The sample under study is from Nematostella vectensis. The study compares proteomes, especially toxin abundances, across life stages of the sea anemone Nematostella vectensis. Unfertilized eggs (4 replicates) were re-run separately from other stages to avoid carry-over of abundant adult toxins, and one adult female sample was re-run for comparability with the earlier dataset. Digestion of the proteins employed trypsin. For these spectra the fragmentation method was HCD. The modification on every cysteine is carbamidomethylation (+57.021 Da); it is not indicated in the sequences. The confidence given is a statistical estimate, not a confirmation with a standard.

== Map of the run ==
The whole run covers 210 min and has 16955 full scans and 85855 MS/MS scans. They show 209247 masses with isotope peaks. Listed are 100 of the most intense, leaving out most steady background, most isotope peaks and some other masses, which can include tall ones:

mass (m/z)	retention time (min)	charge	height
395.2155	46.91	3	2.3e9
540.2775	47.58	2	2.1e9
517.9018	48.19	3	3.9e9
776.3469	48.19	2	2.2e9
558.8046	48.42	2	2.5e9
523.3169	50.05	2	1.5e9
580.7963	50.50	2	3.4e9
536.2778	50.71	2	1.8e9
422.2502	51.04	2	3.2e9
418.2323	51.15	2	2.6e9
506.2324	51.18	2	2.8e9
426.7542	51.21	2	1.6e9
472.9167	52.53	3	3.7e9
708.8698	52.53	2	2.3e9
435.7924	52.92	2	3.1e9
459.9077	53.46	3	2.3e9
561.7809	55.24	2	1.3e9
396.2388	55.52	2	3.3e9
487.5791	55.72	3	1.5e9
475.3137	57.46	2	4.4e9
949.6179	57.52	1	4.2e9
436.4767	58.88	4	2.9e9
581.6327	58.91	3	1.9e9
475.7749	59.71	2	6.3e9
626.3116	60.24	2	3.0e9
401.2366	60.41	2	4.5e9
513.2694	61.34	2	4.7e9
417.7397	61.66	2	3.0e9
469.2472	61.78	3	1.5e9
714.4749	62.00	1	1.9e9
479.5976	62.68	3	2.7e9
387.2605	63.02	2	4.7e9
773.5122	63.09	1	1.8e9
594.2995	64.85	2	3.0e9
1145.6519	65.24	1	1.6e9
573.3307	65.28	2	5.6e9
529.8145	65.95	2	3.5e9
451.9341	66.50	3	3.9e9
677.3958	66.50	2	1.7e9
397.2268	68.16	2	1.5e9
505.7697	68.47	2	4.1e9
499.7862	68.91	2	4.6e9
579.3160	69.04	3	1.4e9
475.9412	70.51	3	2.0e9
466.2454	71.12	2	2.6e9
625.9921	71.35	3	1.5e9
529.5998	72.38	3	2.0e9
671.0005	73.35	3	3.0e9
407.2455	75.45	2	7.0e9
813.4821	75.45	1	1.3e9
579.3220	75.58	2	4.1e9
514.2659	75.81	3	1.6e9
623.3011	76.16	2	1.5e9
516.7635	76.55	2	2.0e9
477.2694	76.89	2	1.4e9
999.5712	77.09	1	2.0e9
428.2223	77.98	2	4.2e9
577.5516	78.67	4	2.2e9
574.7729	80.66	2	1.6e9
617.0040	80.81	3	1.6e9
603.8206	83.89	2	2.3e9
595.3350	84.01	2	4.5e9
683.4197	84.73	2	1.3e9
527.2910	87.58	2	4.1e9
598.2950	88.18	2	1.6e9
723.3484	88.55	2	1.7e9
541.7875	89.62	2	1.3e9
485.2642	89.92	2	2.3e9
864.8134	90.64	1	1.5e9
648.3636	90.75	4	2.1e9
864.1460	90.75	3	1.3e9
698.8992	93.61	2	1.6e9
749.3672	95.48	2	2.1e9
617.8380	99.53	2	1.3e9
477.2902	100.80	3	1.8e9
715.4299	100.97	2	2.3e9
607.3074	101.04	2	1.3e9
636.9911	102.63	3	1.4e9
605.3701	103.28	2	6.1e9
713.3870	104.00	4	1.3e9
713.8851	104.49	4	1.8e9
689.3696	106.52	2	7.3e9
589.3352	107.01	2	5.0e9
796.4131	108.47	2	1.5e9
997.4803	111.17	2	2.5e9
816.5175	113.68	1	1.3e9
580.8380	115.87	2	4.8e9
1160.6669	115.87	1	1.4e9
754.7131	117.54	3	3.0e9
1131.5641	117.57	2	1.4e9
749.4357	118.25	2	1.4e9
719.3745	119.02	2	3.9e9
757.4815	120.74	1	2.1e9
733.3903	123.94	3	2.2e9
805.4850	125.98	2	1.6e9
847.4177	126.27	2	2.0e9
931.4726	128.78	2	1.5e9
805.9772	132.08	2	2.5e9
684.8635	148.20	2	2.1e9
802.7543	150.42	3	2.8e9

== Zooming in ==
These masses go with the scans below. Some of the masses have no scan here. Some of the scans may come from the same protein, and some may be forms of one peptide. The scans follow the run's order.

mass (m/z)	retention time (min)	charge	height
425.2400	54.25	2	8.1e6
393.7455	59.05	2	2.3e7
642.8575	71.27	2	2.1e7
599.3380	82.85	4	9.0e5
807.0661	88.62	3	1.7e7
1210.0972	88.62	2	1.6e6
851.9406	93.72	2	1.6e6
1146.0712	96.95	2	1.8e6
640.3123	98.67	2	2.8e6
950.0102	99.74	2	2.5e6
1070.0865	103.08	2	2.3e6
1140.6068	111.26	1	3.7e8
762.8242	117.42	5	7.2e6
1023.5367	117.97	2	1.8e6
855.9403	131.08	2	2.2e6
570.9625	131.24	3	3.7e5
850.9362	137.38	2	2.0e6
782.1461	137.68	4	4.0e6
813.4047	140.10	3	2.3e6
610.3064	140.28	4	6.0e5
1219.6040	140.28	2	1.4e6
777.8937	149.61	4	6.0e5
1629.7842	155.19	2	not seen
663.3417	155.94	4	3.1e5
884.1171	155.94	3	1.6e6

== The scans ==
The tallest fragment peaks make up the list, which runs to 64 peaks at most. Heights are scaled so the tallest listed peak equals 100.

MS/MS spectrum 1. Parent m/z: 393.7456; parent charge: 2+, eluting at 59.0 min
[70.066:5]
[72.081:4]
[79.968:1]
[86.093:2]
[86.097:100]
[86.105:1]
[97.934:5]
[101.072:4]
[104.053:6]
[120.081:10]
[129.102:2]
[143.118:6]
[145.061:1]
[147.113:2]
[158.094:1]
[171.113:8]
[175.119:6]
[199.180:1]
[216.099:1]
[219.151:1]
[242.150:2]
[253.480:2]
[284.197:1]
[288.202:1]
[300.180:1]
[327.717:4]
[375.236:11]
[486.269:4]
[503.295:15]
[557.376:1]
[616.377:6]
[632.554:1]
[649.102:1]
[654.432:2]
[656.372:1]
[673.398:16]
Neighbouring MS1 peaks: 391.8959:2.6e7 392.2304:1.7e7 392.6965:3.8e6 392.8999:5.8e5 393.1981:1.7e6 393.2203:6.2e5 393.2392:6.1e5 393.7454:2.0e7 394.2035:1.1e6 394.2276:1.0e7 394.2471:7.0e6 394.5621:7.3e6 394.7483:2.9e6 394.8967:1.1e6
Putative peptide: LGLQSIR
Confidence in the match: 99%
Peak identities: Imm-L/I at 86.097; Imm-Q at 101.072; a2+ at 143.118; y1-NH3+ at 158.094; b2+ at 171.113; y1+ at 175.119; internal QS at 216.099; internal LQ at 242.150; b3+ at 284.197; y2+ at 288.202; y5-NH3++ at 300.180; y3+ at 375.236; y4-NH3+ at 486.269; y4+ at 503.295; y5+ at 616.377; y6-NH3+ at 656.372; y6+ at 673.398

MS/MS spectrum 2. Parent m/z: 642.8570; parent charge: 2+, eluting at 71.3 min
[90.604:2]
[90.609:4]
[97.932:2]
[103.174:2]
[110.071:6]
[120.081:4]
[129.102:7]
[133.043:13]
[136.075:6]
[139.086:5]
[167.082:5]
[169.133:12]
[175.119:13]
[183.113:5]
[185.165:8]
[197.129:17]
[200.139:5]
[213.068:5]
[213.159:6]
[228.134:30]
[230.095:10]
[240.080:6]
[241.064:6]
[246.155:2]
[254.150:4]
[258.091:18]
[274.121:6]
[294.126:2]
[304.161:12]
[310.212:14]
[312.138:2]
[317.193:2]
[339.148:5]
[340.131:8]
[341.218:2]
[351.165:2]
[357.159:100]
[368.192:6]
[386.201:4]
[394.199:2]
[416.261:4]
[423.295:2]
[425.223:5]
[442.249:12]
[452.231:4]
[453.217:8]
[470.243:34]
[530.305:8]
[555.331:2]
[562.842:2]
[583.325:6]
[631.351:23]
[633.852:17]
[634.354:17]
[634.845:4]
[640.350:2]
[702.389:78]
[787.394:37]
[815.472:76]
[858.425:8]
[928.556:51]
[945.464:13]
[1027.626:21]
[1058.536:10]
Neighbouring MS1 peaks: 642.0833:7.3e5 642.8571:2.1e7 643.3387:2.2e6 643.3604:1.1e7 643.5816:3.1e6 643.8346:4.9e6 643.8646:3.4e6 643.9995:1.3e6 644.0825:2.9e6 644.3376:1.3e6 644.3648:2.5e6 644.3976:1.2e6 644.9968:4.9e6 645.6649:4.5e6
Putative peptide: CPVLIATNVAAR
Confidence in the match: 99%
Peak identities: a1+ at 133.043; internal PV-CO at 169.133; y1+ at 175.119; internal VL-CO at 185.165; internal PV at 197.129; internal VL at 213.159; a2+ at 230.095; b2-H2O+ at 240.080; y2+ at 246.155; b2+ at 258.091; internal PVL at 310.212; y3+ at 317.193; b3-H2O+ at 339.148; b3+ at 357.159; internal ATNV at 386.201; y4+ at 416.261; internal PVLI at 423.295; a4+ at 442.249; b4-H2O+ at 452.231; b4+ at 470.243; y5+ at 530.305; a5+ at 555.331; y11++ at 562.842; b5+ at 583.325; y6+ at 631.351; p-H2O++ at 633.852; p-H2O++ M+1 at 634.354; y7+ at 702.389; y8+ at 815.472; y9+ at 928.556; y10+ at 1027.626

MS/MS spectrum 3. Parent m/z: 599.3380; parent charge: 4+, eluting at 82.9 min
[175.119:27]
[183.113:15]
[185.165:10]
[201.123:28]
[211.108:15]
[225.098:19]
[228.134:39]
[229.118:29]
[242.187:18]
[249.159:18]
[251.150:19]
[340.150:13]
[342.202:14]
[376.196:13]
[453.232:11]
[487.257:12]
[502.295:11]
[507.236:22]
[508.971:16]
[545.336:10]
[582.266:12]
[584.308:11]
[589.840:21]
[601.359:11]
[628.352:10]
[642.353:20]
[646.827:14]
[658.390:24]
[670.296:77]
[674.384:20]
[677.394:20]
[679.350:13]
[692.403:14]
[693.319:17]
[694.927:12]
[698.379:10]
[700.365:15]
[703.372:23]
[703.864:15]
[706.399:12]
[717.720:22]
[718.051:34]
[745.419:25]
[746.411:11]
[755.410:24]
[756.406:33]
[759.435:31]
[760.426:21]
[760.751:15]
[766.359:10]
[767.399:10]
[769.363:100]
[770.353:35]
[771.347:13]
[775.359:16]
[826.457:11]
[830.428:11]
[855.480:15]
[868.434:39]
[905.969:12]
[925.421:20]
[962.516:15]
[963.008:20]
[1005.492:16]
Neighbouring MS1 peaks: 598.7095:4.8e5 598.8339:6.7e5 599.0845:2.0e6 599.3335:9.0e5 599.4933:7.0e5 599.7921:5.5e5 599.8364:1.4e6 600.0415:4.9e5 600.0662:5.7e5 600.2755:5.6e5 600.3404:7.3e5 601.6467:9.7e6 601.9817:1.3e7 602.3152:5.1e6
Putative peptide: none found

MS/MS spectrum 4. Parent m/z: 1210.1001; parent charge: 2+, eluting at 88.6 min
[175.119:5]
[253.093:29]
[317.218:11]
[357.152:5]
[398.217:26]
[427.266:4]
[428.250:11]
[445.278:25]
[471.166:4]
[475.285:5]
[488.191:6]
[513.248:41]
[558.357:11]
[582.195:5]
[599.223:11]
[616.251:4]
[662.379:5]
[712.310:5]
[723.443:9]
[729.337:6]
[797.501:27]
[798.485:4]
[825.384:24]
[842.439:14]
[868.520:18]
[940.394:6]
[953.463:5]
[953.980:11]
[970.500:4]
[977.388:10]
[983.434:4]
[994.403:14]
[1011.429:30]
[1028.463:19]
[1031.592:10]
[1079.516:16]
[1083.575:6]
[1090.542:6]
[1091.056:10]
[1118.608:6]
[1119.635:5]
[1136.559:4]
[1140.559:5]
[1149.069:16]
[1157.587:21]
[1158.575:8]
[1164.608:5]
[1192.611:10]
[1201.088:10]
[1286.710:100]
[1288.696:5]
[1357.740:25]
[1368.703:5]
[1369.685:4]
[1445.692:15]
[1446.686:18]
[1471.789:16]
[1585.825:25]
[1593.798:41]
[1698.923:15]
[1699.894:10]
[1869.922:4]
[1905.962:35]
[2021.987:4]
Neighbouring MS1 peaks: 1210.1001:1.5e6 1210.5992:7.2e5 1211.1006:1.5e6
Putative peptide: FLHDPSQPQGFTGCALSSTIVR at M+1
Confidence in the match: 90%
Peak identities: y1+ at 175.119; b3+ at 398.217; b4+ at 513.248; y6+ at 662.379; b7+ at 825.384; y18++ at 953.463; y20++ at 1079.516; y11+ at 1164.608; p-NH3++ at 1201.088; y13+ at 1368.703; y15+ at 1593.798; y18+ at 1905.962

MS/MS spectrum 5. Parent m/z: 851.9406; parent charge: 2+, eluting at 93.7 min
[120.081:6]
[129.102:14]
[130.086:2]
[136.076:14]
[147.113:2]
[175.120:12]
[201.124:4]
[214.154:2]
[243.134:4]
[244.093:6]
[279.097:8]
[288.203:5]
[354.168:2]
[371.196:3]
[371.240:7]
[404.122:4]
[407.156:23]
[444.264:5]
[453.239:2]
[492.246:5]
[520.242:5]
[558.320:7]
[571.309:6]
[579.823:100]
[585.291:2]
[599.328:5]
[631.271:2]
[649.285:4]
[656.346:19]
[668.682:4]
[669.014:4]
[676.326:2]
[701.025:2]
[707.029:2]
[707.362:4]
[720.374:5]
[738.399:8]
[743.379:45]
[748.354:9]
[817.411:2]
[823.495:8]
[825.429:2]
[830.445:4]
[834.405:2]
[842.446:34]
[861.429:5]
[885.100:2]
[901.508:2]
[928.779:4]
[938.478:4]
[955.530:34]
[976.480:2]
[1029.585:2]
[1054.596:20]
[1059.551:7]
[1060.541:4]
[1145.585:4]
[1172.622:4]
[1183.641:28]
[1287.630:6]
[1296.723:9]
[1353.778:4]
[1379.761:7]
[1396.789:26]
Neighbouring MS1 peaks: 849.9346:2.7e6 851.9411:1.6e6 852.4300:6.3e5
Putative peptide: YDQIEVLVSGNNPVR
Confidence in the match: 99%
Peak identities: Imm-Y at 136.076; y1+ at 175.120; internal IE at 243.134; internal DQ at 244.093; b2+ at 279.097; y3+ at 371.240; b3+ at 407.156; a4+ at 492.246; b4+ at 520.242; y5+ at 599.328; b5-H2O+ at 631.271; b5+ at 649.285; y6+ at 656.346; y7+ at 743.379; b6+ at 748.354; y8-NH3+ at 825.429; y8+ at 842.446; b7+ at 861.429; y9+ at 955.530; y10+ at 1054.596; y11+ at 1183.641; y12+ at 1296.723

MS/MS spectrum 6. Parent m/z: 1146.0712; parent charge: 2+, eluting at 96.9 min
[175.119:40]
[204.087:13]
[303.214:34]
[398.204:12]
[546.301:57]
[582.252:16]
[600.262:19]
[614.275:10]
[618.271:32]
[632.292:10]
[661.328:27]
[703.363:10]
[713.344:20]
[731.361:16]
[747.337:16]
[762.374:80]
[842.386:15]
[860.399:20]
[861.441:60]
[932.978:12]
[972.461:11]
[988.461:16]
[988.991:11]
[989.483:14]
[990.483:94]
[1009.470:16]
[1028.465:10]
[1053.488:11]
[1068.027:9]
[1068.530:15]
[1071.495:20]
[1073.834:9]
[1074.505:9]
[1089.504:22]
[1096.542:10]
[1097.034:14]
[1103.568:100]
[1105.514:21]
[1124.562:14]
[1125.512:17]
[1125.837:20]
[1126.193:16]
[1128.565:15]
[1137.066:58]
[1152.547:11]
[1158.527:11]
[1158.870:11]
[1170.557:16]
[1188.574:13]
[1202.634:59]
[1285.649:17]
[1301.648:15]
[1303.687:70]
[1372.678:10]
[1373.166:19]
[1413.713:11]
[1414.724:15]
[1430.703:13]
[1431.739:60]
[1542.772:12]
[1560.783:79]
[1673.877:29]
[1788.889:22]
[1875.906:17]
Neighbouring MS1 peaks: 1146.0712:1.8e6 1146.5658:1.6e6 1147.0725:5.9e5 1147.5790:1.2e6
Putative peptide: VGGTTSDIEQTVIEVTDNEKR
Confidence in the match: 99%
Peak identities: y1+ at 175.119; y2+ at 303.214; b5-H2O+ at 398.204; y4+ at 546.301; b7-H2O+ at 600.262; b7+ at 618.271; y5+ at 661.328; a8+ at 703.363; b8-H2O+ at 713.344; b8+ at 731.361; y6+ at 762.374; b9-H2O+ at 842.386; b9+ at 860.399; y7+ at 861.441; y8-H2O+ at 972.461; b10+ at 988.461; y17++ at 988.991; y8+ at 990.483; y19++ at 1068.027; y19++ M+1 at 1068.530; b11-H2O+ at 1071.495; b11+ at 1089.504; y20++ at 1096.542; y9+ at 1103.568; p-H2O++ at 1137.066; b12-H2O+ at 1170.557; b12+ at 1188.574; y10+ at 1202.634; b13+ at 1301.648; y11+ at 1303.687; y12-H2O+ at 1413.713; y12-NH3+ at 1414.724; b14+ at 1430.703; y12+ at 1431.739; y13-H2O+ at 1542.772; y13+ at 1560.783; y14+ at 1673.877; y15+ at 1788.889; y16+ at 1875.906

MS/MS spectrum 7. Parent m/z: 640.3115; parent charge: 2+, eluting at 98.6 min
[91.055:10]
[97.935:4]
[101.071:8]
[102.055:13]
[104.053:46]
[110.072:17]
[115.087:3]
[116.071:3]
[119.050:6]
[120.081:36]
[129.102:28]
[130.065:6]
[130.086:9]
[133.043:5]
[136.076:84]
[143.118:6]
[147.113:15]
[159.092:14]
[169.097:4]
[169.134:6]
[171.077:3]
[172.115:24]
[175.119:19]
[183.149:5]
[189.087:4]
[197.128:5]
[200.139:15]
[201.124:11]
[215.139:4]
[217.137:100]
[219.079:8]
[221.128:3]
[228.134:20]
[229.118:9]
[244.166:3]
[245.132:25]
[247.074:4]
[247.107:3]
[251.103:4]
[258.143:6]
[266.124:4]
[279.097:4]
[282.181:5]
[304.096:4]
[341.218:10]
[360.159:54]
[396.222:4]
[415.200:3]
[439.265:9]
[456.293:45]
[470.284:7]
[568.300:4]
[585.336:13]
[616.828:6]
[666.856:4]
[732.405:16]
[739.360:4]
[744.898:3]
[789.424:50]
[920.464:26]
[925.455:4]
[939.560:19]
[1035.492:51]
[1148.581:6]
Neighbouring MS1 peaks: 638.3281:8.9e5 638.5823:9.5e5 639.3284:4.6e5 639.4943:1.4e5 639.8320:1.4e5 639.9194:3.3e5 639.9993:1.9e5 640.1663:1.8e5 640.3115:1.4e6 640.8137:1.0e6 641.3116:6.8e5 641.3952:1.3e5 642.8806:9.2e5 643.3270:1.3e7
Putative peptide: MLDMGFEPAIR
Confidence in the match: 99%
Peak identities: Imm-E at 102.055; Imm-M at 104.053; Imm-F at 120.081; internal PA at 169.097; y1+ at 175.119; internal LD-CO at 201.124; a2+ at 217.137; internal DM-CO at 219.079; internal LD at 229.118; b2+ at 245.132; internal DM at 247.074; internal PAI at 282.181; internal DMG at 304.096; b3+ at 360.159; y4-NH3+ at 439.265; y4+ at 456.293; y5+ at 585.336; y6+ at 732.405; y7+ at 789.424; y8+ at 920.464; y9+ at 1035.492; y10+ at 1148.581

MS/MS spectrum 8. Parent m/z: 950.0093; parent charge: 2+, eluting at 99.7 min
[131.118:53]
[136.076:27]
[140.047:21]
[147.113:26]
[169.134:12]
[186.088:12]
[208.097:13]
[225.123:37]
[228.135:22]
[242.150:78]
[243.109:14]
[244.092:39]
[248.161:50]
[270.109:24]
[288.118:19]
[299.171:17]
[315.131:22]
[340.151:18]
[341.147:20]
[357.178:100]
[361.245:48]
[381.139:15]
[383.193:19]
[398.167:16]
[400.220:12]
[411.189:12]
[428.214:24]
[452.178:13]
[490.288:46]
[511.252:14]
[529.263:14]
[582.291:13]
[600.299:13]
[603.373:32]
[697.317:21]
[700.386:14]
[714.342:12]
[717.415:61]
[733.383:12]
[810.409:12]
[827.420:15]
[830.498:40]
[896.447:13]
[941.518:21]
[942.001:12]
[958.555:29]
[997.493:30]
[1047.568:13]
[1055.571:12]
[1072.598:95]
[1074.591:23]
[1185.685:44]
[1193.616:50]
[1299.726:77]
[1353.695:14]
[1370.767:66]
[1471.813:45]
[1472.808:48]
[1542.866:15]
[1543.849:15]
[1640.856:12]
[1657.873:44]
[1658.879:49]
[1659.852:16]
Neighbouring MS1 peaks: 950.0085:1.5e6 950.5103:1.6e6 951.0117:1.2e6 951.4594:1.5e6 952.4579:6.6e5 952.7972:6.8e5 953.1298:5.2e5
Putative peptide: LQDATANLNQLNLELTK
Confidence in the match: 99%
Peak identities: y1+ at 147.113; internal AN at 186.088; b2-NH3+ at 225.123; internal NL at 228.135; b2+ at 242.150; internal NQ at 243.109; internal QD at 244.092; y2+ at 248.161; internal DAT-H2O at 270.109; internal DAT at 288.118; internal ANL at 299.171; internal QDA at 315.131; b3-NH3+ at 340.151; b3+ at 357.178; y3+ at 361.245; a4+ at 400.220; b4-NH3+ at 411.189; b4+ at 428.214; y4+ at 490.288; b5-H2O+ at 511.252; b5+ at 529.263; b6-H2O+ at 582.291; b6+ at 600.299; y5+ at 603.373; b7-NH3+ at 697.317; y6-NH3+ at 700.386; b7+ at 714.342; y6+ at 717.415; b8+ at 827.420; y7+ at 830.498; y8+ at 958.555; y9-NH3+ at 1055.571; y9+ at 1072.598; y10+ at 1185.685; y11+ at 1299.726; y12+ at 1370.767; y13+ at 1471.813; y13+ M+1 at 1472.808; y15-NH3+ at 1640.856; y15+ at 1657.873; y15+ M+1 at 1658.879

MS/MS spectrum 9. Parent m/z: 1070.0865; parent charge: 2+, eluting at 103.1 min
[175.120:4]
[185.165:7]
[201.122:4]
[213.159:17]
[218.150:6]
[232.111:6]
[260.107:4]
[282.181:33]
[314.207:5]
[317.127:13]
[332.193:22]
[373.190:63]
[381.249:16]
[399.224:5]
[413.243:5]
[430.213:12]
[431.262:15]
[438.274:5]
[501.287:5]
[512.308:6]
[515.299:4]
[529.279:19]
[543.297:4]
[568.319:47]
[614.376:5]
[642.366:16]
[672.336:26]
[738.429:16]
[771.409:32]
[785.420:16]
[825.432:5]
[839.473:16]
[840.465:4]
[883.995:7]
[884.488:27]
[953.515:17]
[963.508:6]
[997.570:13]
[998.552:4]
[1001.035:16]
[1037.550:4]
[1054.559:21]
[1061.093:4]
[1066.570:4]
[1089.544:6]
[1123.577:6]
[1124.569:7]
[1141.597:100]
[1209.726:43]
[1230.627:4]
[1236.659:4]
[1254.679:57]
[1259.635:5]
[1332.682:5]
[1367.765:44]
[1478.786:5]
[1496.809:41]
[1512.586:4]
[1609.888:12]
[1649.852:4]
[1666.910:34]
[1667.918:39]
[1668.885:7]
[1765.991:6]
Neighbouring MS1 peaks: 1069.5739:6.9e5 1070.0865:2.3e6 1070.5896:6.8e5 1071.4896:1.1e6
Putative peptide: VLCVGLELISTNTGIHVNAK at M+1
Confidence in the match: 99%
Peak identities: a2+ at 185.165; y2-NH3+ at 201.122; b2+ at 213.159; y2+ at 218.150; internal CV-CO at 232.111; internal CV at 260.107; internal LIS at 314.207; internal CVG at 317.127; y3+ at 332.193; b3+ at 373.190; internal VGLE at 399.224; internal LCVG at 430.213; y4+ at 431.262; a5+ at 501.287; b5+ at 529.279; y5+ at 568.319; b6+ at 642.366; y7+ at 738.429; b7+ at 771.409; y8+ at 839.473; b8+ at 884.488; y9+ at 953.515; y18++ at 963.508; b9+ at 997.570; y10+ at 1054.559; y11-H2O+ at 1123.577; y11-NH3+ at 1124.569; y11+ at 1141.597; y12-H2O+ at 1236.659; y12+ at 1254.679; y13+ at 1367.765; y14-H2O+ at 1478.786; y14+ at 1496.809; y15+ at 1609.888; y16+ at 1666.910; y16+ M+1 at 1667.918; y17+ at 1765.991

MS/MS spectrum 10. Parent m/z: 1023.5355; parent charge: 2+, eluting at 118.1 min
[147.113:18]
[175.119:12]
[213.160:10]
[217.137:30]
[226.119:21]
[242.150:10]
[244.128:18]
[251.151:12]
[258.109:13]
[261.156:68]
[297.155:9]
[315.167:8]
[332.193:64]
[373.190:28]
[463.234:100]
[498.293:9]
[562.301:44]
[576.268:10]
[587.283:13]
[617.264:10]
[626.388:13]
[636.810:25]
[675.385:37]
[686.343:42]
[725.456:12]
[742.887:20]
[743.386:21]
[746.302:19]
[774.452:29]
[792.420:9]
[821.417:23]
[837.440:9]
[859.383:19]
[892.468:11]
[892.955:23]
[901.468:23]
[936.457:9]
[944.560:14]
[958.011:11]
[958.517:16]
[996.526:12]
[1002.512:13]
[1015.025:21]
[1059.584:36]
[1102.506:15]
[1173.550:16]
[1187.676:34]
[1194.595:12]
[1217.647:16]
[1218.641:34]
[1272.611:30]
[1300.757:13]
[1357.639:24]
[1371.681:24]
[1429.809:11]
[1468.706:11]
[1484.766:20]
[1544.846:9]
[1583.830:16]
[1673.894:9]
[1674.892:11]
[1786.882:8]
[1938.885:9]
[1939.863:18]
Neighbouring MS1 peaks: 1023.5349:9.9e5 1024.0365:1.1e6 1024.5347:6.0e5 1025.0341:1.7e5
Putative peptide: MLQEDELKDAVVLVMANK
Confidence in the match: 99%
Peak identities: y1+ at 147.113; internal VL at 213.160; a2+ at 217.137; internal LQ at 242.150; y2-NH3+ at 244.128; internal QE at 258.109; y2+ at 261.156; y3-NH3+ at 315.167; y3+ at 332.193; b3+ at 373.190; y4+ at 463.234; y5+ at 562.301; b5+ at 617.264; b11++ at 636.810; y6+ at 675.385; b12++ at 686.343; b13++ at 742.887; b13++ M+1 at 743.386; b6+ at 746.302; y7+ at 774.452; b14++ at 792.420; y15++ at 837.440; b7+ at 859.383; y16-H2O++ at 892.468; y16-NH3++ at 892.955; y16++ at 901.468; y9+ at 944.560; y17++ at 958.011; y17++ M+1 at 958.517; p-NH3++ at 1015.025; y10+ at 1059.584; b9+ at 1102.506; b10+ at 1173.550; y11+ at 1187.676; b11+ at 1272.611; y12+ at 1300.757; b12+ at 1371.681; y13+ at 1429.809; b13+ at 1484.766; y14+ at 1544.846; b14+ at 1583.830

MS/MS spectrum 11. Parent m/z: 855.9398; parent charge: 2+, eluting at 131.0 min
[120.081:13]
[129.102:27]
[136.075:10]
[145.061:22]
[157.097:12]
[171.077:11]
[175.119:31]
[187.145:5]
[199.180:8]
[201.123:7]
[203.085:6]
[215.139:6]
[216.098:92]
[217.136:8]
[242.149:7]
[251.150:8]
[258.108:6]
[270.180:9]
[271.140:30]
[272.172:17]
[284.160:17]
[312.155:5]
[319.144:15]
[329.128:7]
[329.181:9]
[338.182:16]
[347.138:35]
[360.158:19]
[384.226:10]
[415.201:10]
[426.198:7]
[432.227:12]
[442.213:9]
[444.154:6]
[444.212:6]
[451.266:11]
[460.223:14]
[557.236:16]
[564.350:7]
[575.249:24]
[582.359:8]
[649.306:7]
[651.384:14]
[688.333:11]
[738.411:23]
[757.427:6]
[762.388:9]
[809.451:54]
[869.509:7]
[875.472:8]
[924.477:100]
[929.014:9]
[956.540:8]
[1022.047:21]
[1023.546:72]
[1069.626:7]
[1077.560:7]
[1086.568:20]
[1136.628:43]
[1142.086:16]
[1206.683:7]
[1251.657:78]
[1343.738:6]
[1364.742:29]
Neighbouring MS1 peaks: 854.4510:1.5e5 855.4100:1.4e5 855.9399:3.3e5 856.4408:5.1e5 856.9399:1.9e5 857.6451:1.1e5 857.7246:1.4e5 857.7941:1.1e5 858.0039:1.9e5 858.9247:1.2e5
Putative peptide: SGAMLDLVDASSLLYR
Confidence in the match: 99%
Peak identities: Imm-Y at 136.075; b2+ at 145.061; y1+ at 175.119; internal SL at 201.123; internal AM at 203.085; b3+ at 216.098; a4+ at 319.144; b4-H2O+ at 329.128; y2+ at 338.182; b4+ at 347.138; internal MLD at 360.158; a5+ at 432.227; b5-H2O+ at 442.213; y3+ at 451.266; b5+ at 460.223; b6-H2O+ at 557.236; y4+ at 564.350; b6+ at 575.249; y5+ at 651.384; b7+ at 688.333; y6+ at 738.411; y7+ at 809.451; y8+ at 924.477; y9+ at 1023.546; y10+ at 1136.628; y11+ at 1251.657; y12+ at 1364.742

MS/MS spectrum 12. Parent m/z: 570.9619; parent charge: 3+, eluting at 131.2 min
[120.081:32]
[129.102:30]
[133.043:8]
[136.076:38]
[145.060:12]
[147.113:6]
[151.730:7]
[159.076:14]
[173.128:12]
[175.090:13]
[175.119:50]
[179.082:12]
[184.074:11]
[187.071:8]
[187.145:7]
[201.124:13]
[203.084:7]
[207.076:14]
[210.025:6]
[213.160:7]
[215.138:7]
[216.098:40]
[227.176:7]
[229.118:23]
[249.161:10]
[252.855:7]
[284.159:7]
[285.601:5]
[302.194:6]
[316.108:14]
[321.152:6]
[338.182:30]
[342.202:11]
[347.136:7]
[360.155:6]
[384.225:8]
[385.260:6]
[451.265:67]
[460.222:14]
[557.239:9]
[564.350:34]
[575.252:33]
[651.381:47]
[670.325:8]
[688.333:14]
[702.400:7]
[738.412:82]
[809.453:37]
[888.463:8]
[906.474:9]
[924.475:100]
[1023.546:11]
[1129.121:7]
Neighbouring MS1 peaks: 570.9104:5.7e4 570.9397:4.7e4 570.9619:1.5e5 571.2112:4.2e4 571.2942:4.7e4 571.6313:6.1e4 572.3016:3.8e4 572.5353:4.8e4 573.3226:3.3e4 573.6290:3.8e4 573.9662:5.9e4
The same neutral mass as scan 11, in a different charge state and at about the same time. The peaks in common include that scan's y2+, y3+, y4+, y5+, y6+, y7+, y8+ and y9+.
Putative peptide: SGAMLDLVDASSLLYR
Confidence in the match: 99%
Peak identities: Imm-Y at 136.076; b2+ at 145.060; internal AS at 159.076; internal SL-CO at 173.128; internal AM-CO at 175.090; y1+ at 175.119; internal DA at 187.071; internal SL at 201.124; internal AM at 203.084; internal LV at 213.160; b3+ at 216.098; internal LL at 227.176; internal LD at 229.118; y2-NH3+ at 321.152; y2+ at 338.182; internal LDL at 342.202; b4+ at 347.136; y3+ at 451.265; b5+ at 460.222; b6-H2O+ at 557.239; y4+ at 564.350; b6+ at 575.252; y5+ at 651.381; b7-H2O+ at 670.325; b7+ at 688.333; y6+ at 738.412; y7+ at 809.453; y8-H2O+ at 906.474; y8+ at 924.475; y9+ at 1023.546

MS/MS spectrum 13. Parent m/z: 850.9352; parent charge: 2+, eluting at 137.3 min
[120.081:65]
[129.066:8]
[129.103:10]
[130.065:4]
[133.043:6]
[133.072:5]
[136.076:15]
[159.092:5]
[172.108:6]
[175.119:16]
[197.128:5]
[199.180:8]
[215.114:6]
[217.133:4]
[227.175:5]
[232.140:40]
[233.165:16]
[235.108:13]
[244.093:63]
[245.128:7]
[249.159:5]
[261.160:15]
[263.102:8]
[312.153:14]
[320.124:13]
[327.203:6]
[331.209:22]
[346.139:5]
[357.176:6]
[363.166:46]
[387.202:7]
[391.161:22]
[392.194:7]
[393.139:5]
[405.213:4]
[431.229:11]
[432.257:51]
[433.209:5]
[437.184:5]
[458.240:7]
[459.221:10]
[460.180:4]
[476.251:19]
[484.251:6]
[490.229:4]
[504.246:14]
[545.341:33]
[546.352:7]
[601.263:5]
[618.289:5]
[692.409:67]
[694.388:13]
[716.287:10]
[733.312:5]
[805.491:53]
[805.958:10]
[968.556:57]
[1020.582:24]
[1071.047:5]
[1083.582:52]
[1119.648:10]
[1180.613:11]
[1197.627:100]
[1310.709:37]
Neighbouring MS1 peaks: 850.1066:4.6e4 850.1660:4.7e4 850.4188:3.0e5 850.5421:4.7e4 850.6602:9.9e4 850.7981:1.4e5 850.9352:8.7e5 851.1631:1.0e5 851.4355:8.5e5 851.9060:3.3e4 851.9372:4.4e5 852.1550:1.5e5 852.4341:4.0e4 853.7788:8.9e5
Putative peptide: AGDFLNDYLFLTVGR
Confidence in the match: 99%
Peak identities: Imm-F at 120.081; b2+ at 129.066; Imm-Y at 136.076; y1+ at 175.119; y2-NH3+ at 215.114; y2+ at 232.140; internal FL-CO at 233.165; internal DF-CO at 235.108; b3+ at 244.093; internal FL at 261.160; internal DF at 263.102; internal GDF at 320.124; y3+ at 331.209; a4+ at 363.166; b4+ at 391.161; internal NDY at 393.139; y4+ at 432.257; internal GDFL at 433.209; a5+ at 476.251; internal DFLN at 490.229; b5+ at 504.246; y5+ at 545.341; b6-NH3+ at 601.263; b6+ at 618.289; y6+ at 692.409; b7-NH3+ at 716.287; b7+ at 733.312; y7+ at 805.491; y8+ at 968.556; y9+ at 1083.582; y10+ at 1197.627; y11+ at 1310.709

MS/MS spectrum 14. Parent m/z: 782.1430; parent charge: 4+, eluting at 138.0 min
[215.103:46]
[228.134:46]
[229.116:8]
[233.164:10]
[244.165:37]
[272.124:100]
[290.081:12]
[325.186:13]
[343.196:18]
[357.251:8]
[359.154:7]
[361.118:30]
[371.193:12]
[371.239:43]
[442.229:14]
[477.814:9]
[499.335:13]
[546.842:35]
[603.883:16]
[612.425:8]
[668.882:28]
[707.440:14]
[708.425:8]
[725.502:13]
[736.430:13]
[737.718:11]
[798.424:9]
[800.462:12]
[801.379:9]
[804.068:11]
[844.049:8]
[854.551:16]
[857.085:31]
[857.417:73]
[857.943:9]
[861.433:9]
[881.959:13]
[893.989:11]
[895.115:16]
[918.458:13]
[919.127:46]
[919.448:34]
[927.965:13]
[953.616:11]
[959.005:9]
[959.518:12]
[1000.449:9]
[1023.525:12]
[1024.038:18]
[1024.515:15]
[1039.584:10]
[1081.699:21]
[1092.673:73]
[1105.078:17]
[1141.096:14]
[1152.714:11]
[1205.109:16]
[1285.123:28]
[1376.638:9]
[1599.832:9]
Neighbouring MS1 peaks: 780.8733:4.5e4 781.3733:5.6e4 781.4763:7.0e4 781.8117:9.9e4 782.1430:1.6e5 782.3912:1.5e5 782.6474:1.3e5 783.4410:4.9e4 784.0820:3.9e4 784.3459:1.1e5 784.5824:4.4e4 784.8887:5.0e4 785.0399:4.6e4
Putative peptide: DVGVAICEAFEM(ox)ADKGDFAGAVELLKPVR at M+2
Confidence in the match: 99%
Peak identities: b2+ at 215.103; internal GVA at 228.134; b3+ at 272.124; a4+ at 343.196; internal CEA at 361.118; b4+ at 371.193; y3+ at 371.239; b5+ at 442.229; y4+ at 499.335; y5+ at 612.425; y6+ at 725.502; y15++ at 800.462; y7+ at 854.551; y23+++ at 857.085; y23+++ M+1 at 857.417; y8+ at 953.616; y20++ at 1105.078; y11+ at 1152.714; y22++ at 1205.109; y23++ at 1285.123

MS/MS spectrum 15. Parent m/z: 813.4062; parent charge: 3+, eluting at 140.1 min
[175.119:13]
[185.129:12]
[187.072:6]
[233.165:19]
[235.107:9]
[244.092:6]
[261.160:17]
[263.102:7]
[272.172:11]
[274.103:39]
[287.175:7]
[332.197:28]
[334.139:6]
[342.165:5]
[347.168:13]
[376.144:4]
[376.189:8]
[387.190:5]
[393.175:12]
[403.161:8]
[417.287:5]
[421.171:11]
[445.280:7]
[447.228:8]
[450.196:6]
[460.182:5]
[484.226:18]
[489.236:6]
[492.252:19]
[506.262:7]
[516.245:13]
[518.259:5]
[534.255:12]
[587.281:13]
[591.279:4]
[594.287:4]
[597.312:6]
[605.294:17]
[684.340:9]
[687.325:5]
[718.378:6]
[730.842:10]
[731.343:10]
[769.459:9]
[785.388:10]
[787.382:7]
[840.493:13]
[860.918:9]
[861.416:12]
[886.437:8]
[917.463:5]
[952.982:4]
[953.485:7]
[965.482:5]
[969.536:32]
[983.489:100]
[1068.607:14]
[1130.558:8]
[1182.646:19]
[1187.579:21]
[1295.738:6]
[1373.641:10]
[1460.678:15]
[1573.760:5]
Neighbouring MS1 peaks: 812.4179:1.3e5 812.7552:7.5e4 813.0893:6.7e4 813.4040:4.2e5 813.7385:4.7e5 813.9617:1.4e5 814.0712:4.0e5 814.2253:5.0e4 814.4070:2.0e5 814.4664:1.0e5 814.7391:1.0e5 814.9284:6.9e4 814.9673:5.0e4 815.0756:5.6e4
Putative peptide: SADFLAIFLSGEGFPTTSIHGDR
Confidence in the match: 99%
Peak identities: y1+ at 175.119; internal LA at 185.129; internal AD at 187.072; internal FL-CO at 233.165; internal DF-CO at 235.107; internal GEG at 244.092; internal FL at 261.160; internal DF at 263.102; b3+ at 274.103; internal FLA at 332.197; internal ADF at 334.139; y3+ at 347.168; internal DFL at 376.189; internal LSGE at 387.190; a4+ at 393.175; b4-H2O+ at 403.161; b4+ at 421.171; internal FLAI at 445.280; y4+ at 484.226; y9++ at 492.252; a5+ at 506.262; b5-H2O+ at 516.245; b5+ at 534.255; b6-H2O+ at 587.281; y11++ at 594.287; y5+ at 597.312; b6+ at 605.294; y6+ at 684.340; y13++ at 687.325; b7+ at 718.378; y14++ at 730.842; y14++ M+1 at 731.343; y7+ at 785.388; y15++ at 787.382; y16++ at 860.918; y16++ M+1 at 861.416; y8+ at 886.437; y17++ at 917.463; y18++ at 952.982; y18++ M+1 at 953.485; y9-H2O+ at 965.482; y9+ at 983.489; y10+ at 1130.558; y11+ at 1187.579; y13+ at 1373.641; y14+ at 1460.678; y15+ at 1573.760

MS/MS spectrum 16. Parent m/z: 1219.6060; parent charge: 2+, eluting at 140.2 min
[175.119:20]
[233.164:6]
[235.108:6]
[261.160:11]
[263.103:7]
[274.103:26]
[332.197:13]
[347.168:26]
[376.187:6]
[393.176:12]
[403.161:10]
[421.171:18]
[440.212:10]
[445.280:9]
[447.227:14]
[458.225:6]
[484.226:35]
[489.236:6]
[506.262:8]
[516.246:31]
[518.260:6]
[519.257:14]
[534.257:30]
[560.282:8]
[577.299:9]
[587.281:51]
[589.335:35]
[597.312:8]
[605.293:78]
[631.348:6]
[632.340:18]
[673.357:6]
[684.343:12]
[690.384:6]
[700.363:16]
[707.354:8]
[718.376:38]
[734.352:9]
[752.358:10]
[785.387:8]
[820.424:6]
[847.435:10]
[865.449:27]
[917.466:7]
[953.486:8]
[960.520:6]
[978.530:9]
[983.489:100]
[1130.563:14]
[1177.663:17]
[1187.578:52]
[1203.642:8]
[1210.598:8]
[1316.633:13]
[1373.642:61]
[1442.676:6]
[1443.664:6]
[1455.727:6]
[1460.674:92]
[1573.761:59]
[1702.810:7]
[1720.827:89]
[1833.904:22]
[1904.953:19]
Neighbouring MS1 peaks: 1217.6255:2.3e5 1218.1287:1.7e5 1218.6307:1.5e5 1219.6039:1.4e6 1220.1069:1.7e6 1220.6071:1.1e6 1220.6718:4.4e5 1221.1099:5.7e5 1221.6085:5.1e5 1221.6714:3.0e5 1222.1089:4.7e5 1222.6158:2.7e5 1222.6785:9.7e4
The same neutral mass as scan 15, in a different charge state and at about the same time. The peaks in common include that scan's y7+, y9+, y10+, y11+, y13+, y14+, y15+ and y17++.
Putative peptide: SADFLAIFLSGEGFPTTSIHGDR
Confidence in the match: 99%
Peak identities: y1+ at 175.119; internal FL-CO at 233.164; internal DF-CO at 235.108; internal FL at 261.160; internal DF at 263.103; b3+ at 274.103; internal FLA at 332.197; y3+ at 347.168; internal DFL at 376.187; a4+ at 393.176; b4-H2O+ at 403.161; b4+ at 421.171; internal FLAI at 445.280; internal ADFL at 447.227; y4+ at 484.226; a5+ at 506.262; b5-H2O+ at 516.246; b5+ at 534.257; a6+ at 577.299; b6-H2O+ at 587.281; y5+ at 597.312; b6+ at 605.293; y6+ at 684.343; a7+ at 690.384; b7-H2O+ at 700.363; b7+ at 718.376; y7+ at 785.387; b8-H2O+ at 847.435; b8+ at 865.449; y17++ at 917.466; b9-H2O+ at 960.520; b9+ at 978.530; y9+ at 983.489; y10+ at 1130.563; y11+ at 1187.578; p-H2O++ at 1210.598; y12+ at 1316.633; y13+ at 1373.642; y14-H2O+ at 1442.676; y14-NH3+ at 1443.664; b14+ at 1455.727; y14+ at 1460.674; y15+ at 1573.761; y16-H2O+ at 1702.810; y16+ at 1720.827; y17+ at 1833.904; y18+ at 1904.953

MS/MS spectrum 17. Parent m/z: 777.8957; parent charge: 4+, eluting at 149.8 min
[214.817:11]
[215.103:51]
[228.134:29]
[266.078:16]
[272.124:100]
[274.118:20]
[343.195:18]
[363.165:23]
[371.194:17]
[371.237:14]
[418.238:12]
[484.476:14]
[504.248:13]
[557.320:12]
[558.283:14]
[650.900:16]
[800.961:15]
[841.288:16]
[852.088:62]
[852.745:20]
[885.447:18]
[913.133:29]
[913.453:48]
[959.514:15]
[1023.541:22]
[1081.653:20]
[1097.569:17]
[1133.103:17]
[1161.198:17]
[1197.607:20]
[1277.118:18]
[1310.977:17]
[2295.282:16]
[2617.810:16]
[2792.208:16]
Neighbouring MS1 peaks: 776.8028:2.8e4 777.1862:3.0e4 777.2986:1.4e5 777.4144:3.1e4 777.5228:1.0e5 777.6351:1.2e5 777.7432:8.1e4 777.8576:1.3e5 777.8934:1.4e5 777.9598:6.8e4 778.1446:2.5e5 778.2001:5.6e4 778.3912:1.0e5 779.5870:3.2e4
Putative peptide: DVGVAICEAFEMADKGDFAGAVELLKPVR at M+1
Confidence in the match: 90%
Peak identities: b2+ at 215.103; internal GVA at 228.134; b3+ at 272.124; a4+ at 343.195; b4+ at 371.194; y3+ at 371.237; y25+++ at 913.133; y19++ at 1023.541; y10+ at 1081.653; y23++ at 1277.118

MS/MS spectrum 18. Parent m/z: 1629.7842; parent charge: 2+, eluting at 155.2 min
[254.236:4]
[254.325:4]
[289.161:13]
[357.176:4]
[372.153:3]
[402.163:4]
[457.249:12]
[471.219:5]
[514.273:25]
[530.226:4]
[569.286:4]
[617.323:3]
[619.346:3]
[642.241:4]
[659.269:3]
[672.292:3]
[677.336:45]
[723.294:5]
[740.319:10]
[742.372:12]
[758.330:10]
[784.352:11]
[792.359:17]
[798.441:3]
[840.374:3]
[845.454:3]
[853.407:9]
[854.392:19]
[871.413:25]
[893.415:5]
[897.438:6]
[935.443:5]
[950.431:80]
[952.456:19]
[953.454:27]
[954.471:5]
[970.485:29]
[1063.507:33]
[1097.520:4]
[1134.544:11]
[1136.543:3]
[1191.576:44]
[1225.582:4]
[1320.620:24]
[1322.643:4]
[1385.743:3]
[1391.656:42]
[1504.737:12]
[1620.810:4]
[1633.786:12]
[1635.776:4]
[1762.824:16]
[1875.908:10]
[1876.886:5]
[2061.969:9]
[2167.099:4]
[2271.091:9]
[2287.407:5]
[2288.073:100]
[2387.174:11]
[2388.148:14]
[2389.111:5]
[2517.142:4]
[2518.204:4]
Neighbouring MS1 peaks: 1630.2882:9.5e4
Putative peptide: VLSEANQEVPEWLEEIAEGAIGTDYGPAGGR at M+1
Confidence in the match: 99%
Peak identities: y3+ at 289.161; internal QEV at 357.176; internal NQE at 372.153; internal SEAN at 402.163; y5+ at 457.249; internal NQEV at 471.219; y6+ at 514.273; y7+ at 677.336; b7+ at 742.372; internal PEWLEE at 784.352; y8+ at 792.359; b8-H2O+ at 853.407; b8-NH3+ at 854.392; b8+ at 871.413; y9+ at 893.415; y10+ at 950.431; b9-H2O+ at 952.456; b9-NH3+ at 953.454; b9+ at 970.485; y11+ at 1063.507; y12+ at 1134.544; y13+ at 1191.576; y14+ at 1320.620; y25++ at 1322.643; y15+ at 1391.656; y16+ at 1504.737; y17+ at 1633.786; y18+ at 1762.824; y19+ at 1875.908; y20+ at 2061.969; y22+ at 2288.073; y23+ at 2387.174

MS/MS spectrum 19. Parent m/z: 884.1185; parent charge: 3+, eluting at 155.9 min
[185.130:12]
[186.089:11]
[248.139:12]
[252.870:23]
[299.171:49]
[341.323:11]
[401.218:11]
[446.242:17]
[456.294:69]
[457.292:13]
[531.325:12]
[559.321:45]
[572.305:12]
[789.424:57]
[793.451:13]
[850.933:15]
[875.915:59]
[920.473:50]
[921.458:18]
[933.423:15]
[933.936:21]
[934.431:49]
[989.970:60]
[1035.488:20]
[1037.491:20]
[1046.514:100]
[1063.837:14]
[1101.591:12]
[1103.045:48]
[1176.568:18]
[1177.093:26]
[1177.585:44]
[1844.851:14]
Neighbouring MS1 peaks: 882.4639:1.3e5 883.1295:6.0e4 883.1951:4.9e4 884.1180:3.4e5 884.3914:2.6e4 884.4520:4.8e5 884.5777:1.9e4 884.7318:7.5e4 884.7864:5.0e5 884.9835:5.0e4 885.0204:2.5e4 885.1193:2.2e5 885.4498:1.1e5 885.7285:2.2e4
Against scan 7, the neutral mass is about 1370.73 Da heavier. Shared peaks include that scan's y4+, y7+, y8+ and y9+.
Putative peptide: GLQFLILDEADRMLDMGFEPAIR
Confidence in the match: 90%
Peak identities: internal AI at 185.130; b3+ at 299.171; b4+ at 446.242; y4+ at 456.294; a5+ at 531.325; b5+ at 559.321; y7+ at 789.424; y15++ at 875.915; y8+ at 920.473; y16++ at 933.423; y17++ at 989.970; y9+ at 1035.488; y18-H2O++ at 1037.491; y18++ at 1046.514; y19++ at 1103.045; y20++ at 1176.568

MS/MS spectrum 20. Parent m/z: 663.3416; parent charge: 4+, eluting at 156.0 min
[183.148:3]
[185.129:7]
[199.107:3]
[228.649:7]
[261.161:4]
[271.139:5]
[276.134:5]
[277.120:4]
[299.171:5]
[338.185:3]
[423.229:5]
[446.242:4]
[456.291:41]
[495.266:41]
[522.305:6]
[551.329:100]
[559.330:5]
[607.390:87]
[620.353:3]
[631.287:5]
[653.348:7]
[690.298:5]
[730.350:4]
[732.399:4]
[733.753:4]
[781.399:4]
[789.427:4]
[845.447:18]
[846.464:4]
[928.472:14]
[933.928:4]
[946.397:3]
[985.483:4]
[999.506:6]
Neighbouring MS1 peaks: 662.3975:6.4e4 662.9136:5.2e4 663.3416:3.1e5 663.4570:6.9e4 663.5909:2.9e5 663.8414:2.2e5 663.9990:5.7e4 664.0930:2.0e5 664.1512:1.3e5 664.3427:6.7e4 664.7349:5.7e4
Same neutral mass as scan 19, at another charge and at about the same time. The peaks in common include that scan's b3+, b4+, b5+, y4+ and y7+.
Putative peptide: GLQFLILDEADRMLDMGFEPAIR
Confidence in the match: 90%
Peak identities: y4++ at 228.649; b3+ at 299.171; b4+ at 446.242; y4+ at 456.291; b5+ at 559.330; y6+ at 732.399; y7+ at 789.427

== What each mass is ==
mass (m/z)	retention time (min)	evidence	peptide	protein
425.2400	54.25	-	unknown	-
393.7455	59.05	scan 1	LGLQSIR	ADP-ribosylation factor 4 (A7RJE1)
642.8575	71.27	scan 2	CPVLIATNVAAR	RNA helicase (A7T8H9)
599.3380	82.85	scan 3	unknown	-
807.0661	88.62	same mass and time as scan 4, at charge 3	FLHDPSQPQGFTGCALSSTIVR at M+1	Methanethiol oxidase (A7S5L3)
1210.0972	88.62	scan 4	FLHDPSQPQGFTGCALSSTIVR at M+1	Methanethiol oxidase (A7S5L3)
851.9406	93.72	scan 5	YDQIEVLVSGNNPVR	RNA helicase (A7T8H9)
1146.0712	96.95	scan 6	VGGTTSDIEQTVIEVTDNEKR	RNA helicase (A7T8H9)
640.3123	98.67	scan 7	MLDMGFEPAIR	RNA helicase (A7T8H9)
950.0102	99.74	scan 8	LQDATANLNQLNLELTK	Uncharacterized protein (A7SAL8)
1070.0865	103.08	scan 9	VLCVGLELISTNTGIHVNAK at M+1	Tetratricopeptide repeat protein 38 (A7T1J3)
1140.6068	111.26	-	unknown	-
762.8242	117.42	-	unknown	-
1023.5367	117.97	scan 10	MLQEDELKDAVVLVMANK	ADP-ribosylation factor 4 (A7RJE1)
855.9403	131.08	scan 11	SGAMLDLVDASSLLYR	Tetratricopeptide repeat protein 38 (A7T1J3)
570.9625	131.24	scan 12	SGAMLDLVDASSLLYR	Tetratricopeptide repeat protein 38 (A7T1J3)
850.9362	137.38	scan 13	AGDFLNDYLFLTVGR	RNA helicase (A7T8H9)
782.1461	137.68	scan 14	DVGVAICEAFEM(ox)ADKGDFAGAVELLKPVR at M+2	Tetratricopeptide repeat protein 38 (A7T1J3)
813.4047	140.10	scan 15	SADFLAIFLSGEGFPTTSIHGDR	RNA helicase (A7T8H9)
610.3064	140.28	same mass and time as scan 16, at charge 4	SADFLAIFLSGEGFPTTSIHGDR	RNA helicase (A7T8H9)
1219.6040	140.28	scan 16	SADFLAIFLSGEGFPTTSIHGDR	RNA helicase (A7T8H9)
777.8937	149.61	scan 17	DVGVAICEAFEMADKGDFAGAVELLKPVR at M+1	Tetratricopeptide repeat protein 38 (A7T1J3)
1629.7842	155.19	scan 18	VLSEANQEVPEWLEEIAEGAIGTDYGPAGGR at M+1	RNA helicase (A7T8H9)
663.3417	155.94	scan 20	GLQFLILDEADRMLDMGFEPAIR	RNA helicase (A7T8H9)
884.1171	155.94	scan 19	GLQFLILDEADRMLDMGFEPAIR	RNA helicase (A7T8H9)

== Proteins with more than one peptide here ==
- Scans 1 and 10: 2 peptides of ADP-ribosylation factor 4 (NEMVEDRAFT_v1g238733, A7RJE1). These scans cover residues 110-127 and 143-149 of its 206 residues.
- Scans 2, 5, 6, 7, 13, 15, 16, 18, 19 and 20: 8 peptides of RNA helicase (NEMVEDRAFT_v1g782, A7T8H9). These scans cover residues 205-219, 370-392, 423-458, 480-502, 519-530 and 587-617 of its 624 residues.
- Scans 9, 11, 12, 14 and 17: 3 peptides of Tetratricopeptide repeat protein 38 (NEMVEDRAFT_v1g141816, A7T1J3). These scans cover residues 32-51, 248-263 and 335-363 of its 382 residues.